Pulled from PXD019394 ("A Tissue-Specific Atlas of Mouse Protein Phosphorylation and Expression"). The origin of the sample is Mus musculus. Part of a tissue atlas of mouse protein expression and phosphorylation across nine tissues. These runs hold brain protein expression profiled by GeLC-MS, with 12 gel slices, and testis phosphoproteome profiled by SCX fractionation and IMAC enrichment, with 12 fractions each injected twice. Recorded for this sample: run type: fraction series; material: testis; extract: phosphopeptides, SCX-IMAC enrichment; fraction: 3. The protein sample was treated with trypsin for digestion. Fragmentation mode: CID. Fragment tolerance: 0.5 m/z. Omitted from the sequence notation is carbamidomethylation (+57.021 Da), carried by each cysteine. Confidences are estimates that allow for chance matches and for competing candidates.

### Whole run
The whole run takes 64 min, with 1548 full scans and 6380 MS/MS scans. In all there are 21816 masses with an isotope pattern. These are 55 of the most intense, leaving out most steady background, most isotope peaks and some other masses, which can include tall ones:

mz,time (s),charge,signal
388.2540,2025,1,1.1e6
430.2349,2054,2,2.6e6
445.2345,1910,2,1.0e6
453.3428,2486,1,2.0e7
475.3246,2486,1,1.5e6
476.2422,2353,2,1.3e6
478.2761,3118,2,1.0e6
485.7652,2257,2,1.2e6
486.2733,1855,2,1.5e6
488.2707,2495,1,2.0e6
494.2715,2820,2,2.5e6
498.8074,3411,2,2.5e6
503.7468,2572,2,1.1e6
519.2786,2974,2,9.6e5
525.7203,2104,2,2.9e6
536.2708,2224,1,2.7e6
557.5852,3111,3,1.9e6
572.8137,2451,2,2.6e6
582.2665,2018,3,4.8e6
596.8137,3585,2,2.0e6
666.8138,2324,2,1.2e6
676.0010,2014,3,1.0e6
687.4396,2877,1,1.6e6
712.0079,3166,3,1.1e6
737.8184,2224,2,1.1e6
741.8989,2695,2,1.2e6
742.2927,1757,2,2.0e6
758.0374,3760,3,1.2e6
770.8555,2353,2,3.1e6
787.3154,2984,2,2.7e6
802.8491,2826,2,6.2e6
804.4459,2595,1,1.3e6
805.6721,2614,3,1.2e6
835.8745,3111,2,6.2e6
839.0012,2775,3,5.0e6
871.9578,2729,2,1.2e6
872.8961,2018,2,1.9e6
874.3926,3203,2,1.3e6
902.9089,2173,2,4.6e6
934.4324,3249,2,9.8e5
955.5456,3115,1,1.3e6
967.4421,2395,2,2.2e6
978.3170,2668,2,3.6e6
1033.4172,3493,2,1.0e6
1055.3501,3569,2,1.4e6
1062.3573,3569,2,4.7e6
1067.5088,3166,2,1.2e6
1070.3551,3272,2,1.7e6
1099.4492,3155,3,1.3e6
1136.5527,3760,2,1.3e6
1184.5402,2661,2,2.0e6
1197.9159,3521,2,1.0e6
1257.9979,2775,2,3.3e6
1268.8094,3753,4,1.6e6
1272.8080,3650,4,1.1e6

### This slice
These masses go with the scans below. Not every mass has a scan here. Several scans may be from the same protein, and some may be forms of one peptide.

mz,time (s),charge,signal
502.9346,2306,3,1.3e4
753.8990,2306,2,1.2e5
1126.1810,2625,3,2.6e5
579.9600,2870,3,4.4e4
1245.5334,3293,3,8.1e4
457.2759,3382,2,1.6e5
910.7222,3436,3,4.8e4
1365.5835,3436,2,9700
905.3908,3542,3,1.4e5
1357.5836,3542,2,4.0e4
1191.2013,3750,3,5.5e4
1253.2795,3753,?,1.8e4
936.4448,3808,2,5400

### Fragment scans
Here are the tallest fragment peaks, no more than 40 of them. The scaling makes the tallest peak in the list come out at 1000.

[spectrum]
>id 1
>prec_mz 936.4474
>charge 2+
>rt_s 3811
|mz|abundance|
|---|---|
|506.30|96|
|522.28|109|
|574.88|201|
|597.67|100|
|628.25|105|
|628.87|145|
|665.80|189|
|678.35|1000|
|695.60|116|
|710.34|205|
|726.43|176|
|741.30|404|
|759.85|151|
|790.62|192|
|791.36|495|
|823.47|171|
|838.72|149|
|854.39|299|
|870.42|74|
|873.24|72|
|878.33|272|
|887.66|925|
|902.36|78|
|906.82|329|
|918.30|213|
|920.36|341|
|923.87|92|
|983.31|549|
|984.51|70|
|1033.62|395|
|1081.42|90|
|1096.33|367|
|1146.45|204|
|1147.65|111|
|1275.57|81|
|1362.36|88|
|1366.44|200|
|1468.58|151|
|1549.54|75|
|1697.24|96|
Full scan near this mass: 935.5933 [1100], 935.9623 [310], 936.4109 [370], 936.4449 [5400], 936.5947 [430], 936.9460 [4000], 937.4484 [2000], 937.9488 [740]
ID: AALS[Phospho]SSELLELGDSLMR
Probability correct: 55%
Next best: AALSS[Phospho]SELLELGDSLMR - 30%; AALSSS[Phospho]ELLELGDSLMR - 10%
The site of the modification is ambiguous.
From: Ankyrin repeat and IBR domain-containing protein 1 (Ankib1, Q6ZPS6)
Peaks accounted for (top candidate): 678.35: y6; 887.66: parent-H3PO4(2+); 983.31: b10-H3PO4; 791.36: y7; 741.30: b8-H3PO4; 1033.62: y9; 1096.33: b11-H3PO4; 920.36: y8; 854.39: b9-H3PO4; 1146.45: y10; 1366.44: b13; 726.43: b7; 759.85: y14-H3PO4(2+); 1468.58: b15-H3PO4; 1147.65: y10+i; 628.25: b7-H3PO4; 506.30: y4; 1081.42: b10; 1362.36: y12; 1275.57: y11; 902.36: y8-H2O; 1549.54: b15-NH3; 984.51: b10-H3PO4+i

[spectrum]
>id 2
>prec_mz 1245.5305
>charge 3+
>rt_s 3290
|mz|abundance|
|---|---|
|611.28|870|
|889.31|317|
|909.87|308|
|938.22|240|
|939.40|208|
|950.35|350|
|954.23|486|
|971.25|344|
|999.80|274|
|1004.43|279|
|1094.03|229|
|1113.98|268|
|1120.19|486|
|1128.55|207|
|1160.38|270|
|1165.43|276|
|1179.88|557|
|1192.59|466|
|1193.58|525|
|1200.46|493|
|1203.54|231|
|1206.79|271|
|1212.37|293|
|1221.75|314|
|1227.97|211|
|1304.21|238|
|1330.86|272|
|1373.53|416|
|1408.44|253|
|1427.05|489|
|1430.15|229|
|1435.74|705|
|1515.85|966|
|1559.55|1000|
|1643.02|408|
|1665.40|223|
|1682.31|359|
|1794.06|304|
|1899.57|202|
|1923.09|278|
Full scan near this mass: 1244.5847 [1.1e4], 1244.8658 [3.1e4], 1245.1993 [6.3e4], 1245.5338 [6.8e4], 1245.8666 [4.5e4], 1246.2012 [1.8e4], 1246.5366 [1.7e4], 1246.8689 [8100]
ID: SLNSDVSCPFLESDLAY[Phospho]SDDDTPSVYENGLSQK with an M+2 precursor
Probability correct: 25%
Next best: SLNSDVSCPFLESDLAYS[Phospho]DDDTPSVYENGLSQK with an M+2 precursor - 10%; SLN[Deamidated]SDVSCPFLESDLAYS[Phospho]DDDTPSVYENGLSQK with an M+1 precursor - 10%; SLNSDVSCPFLESDLAYSDDDT[Phospho]PSVYENGLSQK with an M+2 precursor - 5%
From: ATPase family AAA domain-containing protein 2 (Atad2, Q8CDM1), if the peptide is right
Peaks accounted for (top candidate): 1559.55: y27(2+); 1515.85: y26(2+); 1435.74: y25(2+); 1192.59: y21(2+); 1221.75: y11; 1794.06: b32(2+); 999.80: y17(2+); 938.22: y8; 1203.54: b11-NH3 or y11-H2O

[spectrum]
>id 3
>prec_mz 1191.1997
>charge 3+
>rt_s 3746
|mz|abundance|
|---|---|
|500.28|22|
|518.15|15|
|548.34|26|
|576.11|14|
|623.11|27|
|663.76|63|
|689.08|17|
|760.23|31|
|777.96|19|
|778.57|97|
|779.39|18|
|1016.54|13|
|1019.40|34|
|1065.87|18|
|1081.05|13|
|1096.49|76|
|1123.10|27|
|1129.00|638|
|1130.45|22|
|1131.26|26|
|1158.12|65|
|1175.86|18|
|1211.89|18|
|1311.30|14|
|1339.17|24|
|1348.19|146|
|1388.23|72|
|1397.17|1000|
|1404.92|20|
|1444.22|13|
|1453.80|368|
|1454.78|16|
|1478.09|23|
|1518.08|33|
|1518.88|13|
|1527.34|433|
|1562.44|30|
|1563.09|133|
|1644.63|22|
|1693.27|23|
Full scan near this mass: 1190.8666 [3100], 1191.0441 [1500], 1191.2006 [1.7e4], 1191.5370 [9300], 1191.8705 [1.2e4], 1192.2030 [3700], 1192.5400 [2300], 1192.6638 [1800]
ID: DAPYAFLPSWYVETM[Oxidation]TQDLPPLSKT[Phospho]PS[Phospho]PKD with an M+1 precursor
Probability correct: 45%
Next best: DAPYAFLPSWYVETM[Oxidation]TQDLPPLS[Phospho]KTPS[Phospho]PKD with an M+1 precursor - 40%; DAPYAFLPSWYVETM[Oxidation]TQDLPPLS[Phospho]KT[Phospho]PSPKD with an M+1 precursor - 10%
The site of the modification is ambiguous.
From: Decapping and exoribonuclease protein (Dxo, O70348)
Peaks accounted for (top candidate): 1397.17: y23(2+); 1129.00: y28(3+); 1527.34: y25(2+); 1453.80: y24(2+); 1348.19: y23-H3PO4(2+); 1563.09: y26(2+); 778.57: b7; 1388.23: y23-H2O(2+); 663.76: y11(2+); 1019.40: y8; 623.11: y5; 1478.09: y25-H3PO4(2+); 500.28: b5-H2O; 1644.63: y27(2+); 1404.92: y24-H3PO4(2+); 779.39: b7+i

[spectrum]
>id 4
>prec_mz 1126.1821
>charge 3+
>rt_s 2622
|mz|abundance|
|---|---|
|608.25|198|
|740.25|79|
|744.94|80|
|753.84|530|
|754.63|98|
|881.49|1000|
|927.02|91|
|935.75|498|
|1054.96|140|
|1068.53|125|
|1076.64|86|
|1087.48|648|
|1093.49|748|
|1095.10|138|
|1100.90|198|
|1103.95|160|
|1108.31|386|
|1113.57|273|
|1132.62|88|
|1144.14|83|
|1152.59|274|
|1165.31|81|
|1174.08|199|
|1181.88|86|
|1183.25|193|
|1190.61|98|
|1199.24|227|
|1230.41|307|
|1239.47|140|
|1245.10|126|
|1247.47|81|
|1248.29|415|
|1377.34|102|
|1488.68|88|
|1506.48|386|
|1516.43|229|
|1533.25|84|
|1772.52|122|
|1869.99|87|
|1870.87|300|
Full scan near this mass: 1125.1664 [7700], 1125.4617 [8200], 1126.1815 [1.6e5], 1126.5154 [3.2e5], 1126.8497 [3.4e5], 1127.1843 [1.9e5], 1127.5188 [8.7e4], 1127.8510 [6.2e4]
ID: [Acetyl]-ATKNS[Phospho]PS[Phospho]PKPMGTAQGDPGEAGTLPAPEAAGIR
Probability correct: 70%
Next best: [Acetyl]-AT[Phospho]KNS[Phospho]PSPKPMGTAQGDPGEAGTLPAPEAAGIR - 10%; [Acetyl]-AT[Phospho]KNSPS[Phospho]PKPMGTAQGDPGEAGTLPAPEAAGIR - 10%
The site of the modification is ambiguous.
From: Actin-like protein 7B (Actl7b, Q9QY83)
Peaks accounted for (top candidate): 881.49: y9; 1093.49: parent-H3PO4(3+); 753.84: y16(2+); 935.75: b17(2+) or b18-H3PO4(2+); 1248.29: b25-H3PO4(2+) or b24(2+); 1870.87: b17; 1152.59: y12; 1516.43: b30(2+); 1183.25: b23-H2O(2+); 1103.95: b21-H2O(2+); 1054.96: y31(3+); 1239.47: b24-H2O(2+); 1245.10: y26(2+); 1068.53: b20-H2O(2+) or b32(3+); 1377.34: y28(2+); 927.02: b17-H2O(2+); 1132.62: y24(2+) or b22-H2O(2+); 744.94: y16-H2O(2+)

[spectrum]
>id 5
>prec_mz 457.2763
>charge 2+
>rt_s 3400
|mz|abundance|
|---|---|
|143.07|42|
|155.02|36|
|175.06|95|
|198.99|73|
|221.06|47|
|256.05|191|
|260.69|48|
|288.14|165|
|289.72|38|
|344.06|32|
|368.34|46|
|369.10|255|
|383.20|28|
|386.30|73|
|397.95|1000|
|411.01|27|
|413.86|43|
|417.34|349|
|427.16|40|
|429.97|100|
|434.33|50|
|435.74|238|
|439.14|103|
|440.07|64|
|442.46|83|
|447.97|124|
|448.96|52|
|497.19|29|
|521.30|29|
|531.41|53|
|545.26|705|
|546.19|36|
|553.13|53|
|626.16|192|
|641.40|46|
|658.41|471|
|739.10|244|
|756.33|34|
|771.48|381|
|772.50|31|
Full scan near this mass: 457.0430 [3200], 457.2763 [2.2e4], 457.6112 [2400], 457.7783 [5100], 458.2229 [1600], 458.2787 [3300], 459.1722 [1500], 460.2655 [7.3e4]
ID: [Carbamyl]-VILQELR
Probability correct: 85%
From: Ubiquitin-conjugating enzyme E2 variant 1 (Ube2v1, Q9CZY3) (or a close relative)
Peaks accounted for: 545.26: y4; 658.41: y5; 771.48: y6; 417.34: y3; 369.10: b3; 626.16: b5; 256.05: b2; 288.14: y2; 447.97: parent-H2O(2+); 175.06: y1; 386.30: y6(2+); 641.40: y5-NH3; 143.07: b1; 546.19: y4+i; 772.50: y6+i; 497.19: b4

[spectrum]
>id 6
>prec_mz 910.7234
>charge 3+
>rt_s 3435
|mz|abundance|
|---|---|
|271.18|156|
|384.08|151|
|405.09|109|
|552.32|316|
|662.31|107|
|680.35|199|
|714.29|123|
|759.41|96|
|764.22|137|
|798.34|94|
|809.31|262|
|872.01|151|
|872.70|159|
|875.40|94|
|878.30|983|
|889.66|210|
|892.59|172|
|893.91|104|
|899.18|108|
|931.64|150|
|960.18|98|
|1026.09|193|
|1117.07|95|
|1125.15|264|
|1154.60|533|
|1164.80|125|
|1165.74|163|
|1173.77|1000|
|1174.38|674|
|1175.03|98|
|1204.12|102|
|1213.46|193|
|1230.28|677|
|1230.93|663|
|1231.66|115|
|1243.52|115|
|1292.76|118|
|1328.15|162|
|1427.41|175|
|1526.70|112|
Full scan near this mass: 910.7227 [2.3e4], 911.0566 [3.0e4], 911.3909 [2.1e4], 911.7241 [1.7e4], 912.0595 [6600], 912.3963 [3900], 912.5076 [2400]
ID: NGVLPDCLTDGADVVS[Phospho]DLEQEEM[Oxidation]K
Probability correct: 99%
From: Cilia- and flagella-associated protein 36 (Cfap36, Q8C6E0)
Peaks accounted for: 1173.77: y20(2+); 878.30: parent-H3PO4(3+); 1230.28: y21(2+); 1154.60: b21(2+); 552.32: y4; 1125.15: y20-H3PO4(2+) or y19(2+); 809.31: y6; 680.35: y5; 1026.09: b19(2+); 1213.46: b12; 1427.41: b14; 271.18: b3; 384.08: b4; 872.01: y15-H2O(2+); 931.64: y16(2+); 764.22: b15(2+); 714.29: b14(2+); 1292.76: b23(2+); 1243.52: b23-H3PO4(2+); 1526.70: b15; 405.09: y3-H2O or y6(2+); 662.31: y5-H2O; 759.41: y12(2+); 798.34: b16-H3PO4(2+)

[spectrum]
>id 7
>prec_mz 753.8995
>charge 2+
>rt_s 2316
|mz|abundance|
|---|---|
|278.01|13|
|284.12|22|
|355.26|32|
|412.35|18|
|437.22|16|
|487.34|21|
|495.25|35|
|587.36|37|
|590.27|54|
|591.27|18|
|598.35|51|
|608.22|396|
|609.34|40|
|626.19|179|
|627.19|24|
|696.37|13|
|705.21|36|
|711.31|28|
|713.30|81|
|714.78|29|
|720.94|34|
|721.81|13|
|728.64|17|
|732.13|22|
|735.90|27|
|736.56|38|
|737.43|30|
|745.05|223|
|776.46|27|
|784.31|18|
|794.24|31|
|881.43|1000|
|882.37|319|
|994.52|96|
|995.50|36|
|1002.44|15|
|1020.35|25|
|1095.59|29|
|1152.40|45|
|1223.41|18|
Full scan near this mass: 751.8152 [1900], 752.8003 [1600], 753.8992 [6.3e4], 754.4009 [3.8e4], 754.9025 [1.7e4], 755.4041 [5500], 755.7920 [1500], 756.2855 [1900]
ID: PGEAGTLPAPEAAGIR
Probability correct: 99%
From: Actin-like protein 7B (Actl7b, Q9QY83)
Peaks accounted for: 881.43: y9; 608.22: b7-H2O; 882.37: y9+i; 745.05: parent-H2O(2+); 626.19: b7; 994.52: y10; 713.30: y7; 609.34: b7-H2O+i; 995.50: y10+i; 495.25: b6-H2O; 355.26: b4; 794.24: b9; 1095.59: y11; 776.46: b9-H2O; 1020.35: b11; 627.19: b7+i; 284.12: b3; 487.34: y5; 1002.44: b11-H2O

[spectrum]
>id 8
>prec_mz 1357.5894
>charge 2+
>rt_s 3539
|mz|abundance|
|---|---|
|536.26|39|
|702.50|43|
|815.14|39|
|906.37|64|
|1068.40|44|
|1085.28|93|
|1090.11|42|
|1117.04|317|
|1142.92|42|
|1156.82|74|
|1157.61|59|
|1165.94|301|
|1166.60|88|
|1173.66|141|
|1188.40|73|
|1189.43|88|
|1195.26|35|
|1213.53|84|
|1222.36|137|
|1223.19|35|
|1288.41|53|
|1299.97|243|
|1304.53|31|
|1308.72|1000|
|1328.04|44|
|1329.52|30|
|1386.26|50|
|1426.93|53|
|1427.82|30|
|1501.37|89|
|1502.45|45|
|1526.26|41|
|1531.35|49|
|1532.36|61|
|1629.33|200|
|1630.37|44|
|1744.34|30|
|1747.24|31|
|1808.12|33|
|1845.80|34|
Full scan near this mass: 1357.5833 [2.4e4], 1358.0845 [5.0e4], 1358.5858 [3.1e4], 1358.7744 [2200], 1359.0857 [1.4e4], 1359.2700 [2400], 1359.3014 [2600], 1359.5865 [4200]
Against scan 6, the neutral mass is about 15.98 Da lighter. Shifted by that mass, divided by the ion's charge: that scan's y4 to 536.26, y20(2+) to 1165.94, y21(2+) to 1222.36.
ID: NGVLPDCLTDGADVVS[Phospho]DLEQEEMK
Probability correct: 90%
From: Cilia- and flagella-associated protein 36 (Cfap36, Q8C6E0)
Peaks accounted for: 1308.72: parent-H3PO4(2+); 1117.04: y20-H3PO4(2+) or y19(2+); 1165.94: y20(2+); 1629.33: y14; 1173.66: y21-H3PO4(2+); 1222.36: y21(2+); 1085.28: b10; 1501.37: y12; 1189.43: y10-H3PO4; 1213.53: b12 or y21-H2O(2+); 1156.82: y20-H2O(2+); 1188.40: y9; 906.37: y7; 1288.41: y11-H3PO4; 1386.26: y11; 1531.35: y14-H3PO4; 1502.45: y12+i; 1630.37: y14+i; 1090.11: y9-H3PO4; 536.26: y4; 815.14: y14(2+); 1195.26: b12-H2O; 1744.34: y15

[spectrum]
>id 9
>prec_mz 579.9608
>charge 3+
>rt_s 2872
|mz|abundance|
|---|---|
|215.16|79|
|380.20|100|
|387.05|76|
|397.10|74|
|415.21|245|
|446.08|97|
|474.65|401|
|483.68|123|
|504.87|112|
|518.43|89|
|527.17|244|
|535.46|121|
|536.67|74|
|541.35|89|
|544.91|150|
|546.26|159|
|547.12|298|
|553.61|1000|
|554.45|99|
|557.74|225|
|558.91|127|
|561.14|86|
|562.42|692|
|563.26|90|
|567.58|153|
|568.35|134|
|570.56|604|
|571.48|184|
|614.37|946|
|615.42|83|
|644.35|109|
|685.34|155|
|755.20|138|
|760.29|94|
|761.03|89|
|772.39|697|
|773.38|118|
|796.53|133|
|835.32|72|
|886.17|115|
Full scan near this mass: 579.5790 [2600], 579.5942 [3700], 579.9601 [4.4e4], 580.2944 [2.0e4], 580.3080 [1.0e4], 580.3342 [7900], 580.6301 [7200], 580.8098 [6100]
ID: SLSS[Phospho]PTVTLSAPLEGAK
Probability correct: 50%
Next best: S[Phospho]LSSPTVTLSAPLEGAK - 20%; SLS[Phospho]SPTVTLSAPLEGAK - 15%; SLSSPT[Phospho]VTLSAPLEGAK - 5%
The site of the modification is ambiguous.
From: E3 ubiquitin-protein ligase NEDD4-like (Nedd4l, Q8CFI0)
Peaks accounted for (top candidate): 553.61: b11-H2O(2+); 614.37: y6; 772.39: y8; 562.42: b12-H3PO4(2+); 474.65: b9-H2O(2+); 527.17: b10(2+); 685.34: y7; 796.53: b16(2+); 483.68: b9(2+); 773.38: y8+i; 518.43: b10-H2O(2+); 615.42: y6+i; 835.32: b8-H2O

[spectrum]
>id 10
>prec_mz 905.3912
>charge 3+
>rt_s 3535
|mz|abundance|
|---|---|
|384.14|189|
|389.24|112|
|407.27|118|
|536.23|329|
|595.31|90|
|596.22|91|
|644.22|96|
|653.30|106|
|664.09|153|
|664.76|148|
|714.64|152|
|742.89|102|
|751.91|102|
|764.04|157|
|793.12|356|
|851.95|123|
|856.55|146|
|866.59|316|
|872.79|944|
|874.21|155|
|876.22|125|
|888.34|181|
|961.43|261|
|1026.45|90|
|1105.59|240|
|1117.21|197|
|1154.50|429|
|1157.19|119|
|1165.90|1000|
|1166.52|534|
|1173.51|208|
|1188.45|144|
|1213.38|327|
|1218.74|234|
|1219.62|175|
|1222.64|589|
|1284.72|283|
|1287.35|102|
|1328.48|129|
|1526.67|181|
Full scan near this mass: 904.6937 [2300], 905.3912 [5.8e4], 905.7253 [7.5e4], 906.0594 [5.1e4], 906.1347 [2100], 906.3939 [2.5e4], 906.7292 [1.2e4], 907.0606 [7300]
The same neutral mass as scan 8, at another charge and at about the same time. Shared peaks include scan 8's y4, y9, y20(2+) and y21(2+).
ID: NGVLPDCLTDGADVVS[Phospho]DLEQEEMK
Probability correct: 99%
From: Cilia- and flagella-associated protein 36 (Cfap36, Q8C6E0)
Peaks accounted for: 1165.90: y20(2+); 1222.64: y21(2+); 1154.50: b21(2+); 793.12: y6; 536.23: y4; 1213.38: b12; 1284.72: b23(2+); 961.43: b18(2+); 1105.59: b21-H3PO4(2+); 1218.74: b22(2+); 1173.51: y21-H3PO4(2+); 1117.21: y20-H3PO4(2+) or y19(2+); 384.14: b4; 1526.67: b15; 888.34: y7-H2O; 764.04: b15(2+); 664.09: y5; 714.64: b14(2+); 664.76: b13(2+); 1188.45: y9; 1328.48: b13; 407.27: y3; 389.24: y3-H2O; 1287.35: y10; 644.22: y10(2+); 596.22: b6

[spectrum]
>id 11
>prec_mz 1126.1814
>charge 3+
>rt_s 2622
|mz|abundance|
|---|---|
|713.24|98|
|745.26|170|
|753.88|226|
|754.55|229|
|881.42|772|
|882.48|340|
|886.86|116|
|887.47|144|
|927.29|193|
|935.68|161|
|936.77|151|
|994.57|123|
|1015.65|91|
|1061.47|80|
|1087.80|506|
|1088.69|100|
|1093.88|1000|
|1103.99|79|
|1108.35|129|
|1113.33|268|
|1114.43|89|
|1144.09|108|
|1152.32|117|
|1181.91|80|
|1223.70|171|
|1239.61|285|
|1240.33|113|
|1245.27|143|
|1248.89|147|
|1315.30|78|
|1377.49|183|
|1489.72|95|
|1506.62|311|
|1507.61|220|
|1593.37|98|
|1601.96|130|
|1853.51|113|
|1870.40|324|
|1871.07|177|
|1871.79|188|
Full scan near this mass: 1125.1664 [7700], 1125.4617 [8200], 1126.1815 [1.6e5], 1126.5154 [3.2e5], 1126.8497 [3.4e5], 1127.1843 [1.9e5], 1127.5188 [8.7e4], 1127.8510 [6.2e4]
Compared with scan 7, the neutral mass is about 1869.74 Da heavier. Recurring here: scan 7's y7, y9 and y10.
ID: [Acetyl]-ATKNS[Phospho]PS[Phospho]PKPMGTAQGDPGEAGTLPAPEAAGIR
Probability correct: 70%
Next best: [Acetyl]-AT[Phospho]KNS[Phospho]PSPKPMGTAQGDPGEAGTLPAPEAAGIR - 10%; [Acetyl]-AT[Phospho]KNSPS[Phospho]PKPMGTAQGDPGEAGTLPAPEAAGIR - 10%
The site of the modification is ambiguous.
From: Actin-like protein 7B (Actl7b, Q9QY83)
Peaks accounted for (top candidate): 1093.88: parent-H3PO4(3+); 881.42: y9; 882.48: y9+i; 1870.40: b17; 1506.62: y16; 1239.61: b24-H2O(2+); 1113.33: b9; 753.88: y16(2+); 1507.61: y16+i; 927.29: b17-NH3(2+) or b17-H2O(2+); 1377.49: y28(2+); 1223.70: y13; 935.68: b18-H3PO4(2+) or b17(2+); 1248.89: b24(2+); 1245.27: y26(2+); 1601.96: b32(2+); 994.57: y10; 886.86: b17-H3PO4(2+); 713.24: y7; 1489.72: y16-NH3; 1114.43: b9+i; 1103.99: b21-H2O(2+)

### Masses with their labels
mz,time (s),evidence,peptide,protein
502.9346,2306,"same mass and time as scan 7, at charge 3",PGEAGTLPAPEAAGIR,Actl7b
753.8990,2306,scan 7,PGEAGTLPAPEAAGIR,Actl7b
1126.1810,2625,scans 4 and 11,[Acetyl]-ATKNS[Phospho]PS[Phospho]PKPMGTAQGDPGEAGTLPAPEAAGIR (site uncertain),Actl7b
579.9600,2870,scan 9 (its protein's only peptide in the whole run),SLSS[Phospho]PTVTLSAPLEGAK (site uncertain),Nedd4l (rests on one peptide)
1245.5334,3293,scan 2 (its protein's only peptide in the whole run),SLNSDVSCPFLESDLAY[Phospho]SDDDTPSVYENGLSQK with an M+2 precursor (only a guess),"Atad2, if the peptide is right (rests on one peptide)"
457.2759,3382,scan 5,[Carbamyl]-VILQELR,Ube2v1 (or a close relative)
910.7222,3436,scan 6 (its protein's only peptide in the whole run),NGVLPDCLTDGADVVS[Phospho]DLEQEEM[Oxidation]K,Cfap36 (rests on one peptide)
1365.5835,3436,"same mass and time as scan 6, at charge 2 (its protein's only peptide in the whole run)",NGVLPDCLTDGADVVS[Phospho]DLEQEEM[Oxidation]K,Cfap36 (rests on one peptide)
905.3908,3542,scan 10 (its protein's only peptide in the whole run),NGVLPDCLTDGADVVS[Phospho]DLEQEEMK,Cfap36 (rests on one peptide)
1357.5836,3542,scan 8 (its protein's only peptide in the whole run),NGVLPDCLTDGADVVS[Phospho]DLEQEEMK,Cfap36 (rests on one peptide)
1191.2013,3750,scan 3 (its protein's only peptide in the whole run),DAPYAFLPSWYVETM[Oxidation]TQDLPPLSKT[Phospho]PS[Phospho]PKD with an M+1 precursor (site uncertain),Dxo (rests on one peptide)
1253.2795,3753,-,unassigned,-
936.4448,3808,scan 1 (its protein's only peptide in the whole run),AALS[Phospho]SSELLELGDSLMR (site uncertain),Ankib1 (rests on one peptide)

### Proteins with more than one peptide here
- Scans 4, 7 and 11: 2 peptides of Actin-like protein 7B (Actl7b, Q9QY83). These scans cover residues 2-34 of its 418 residues.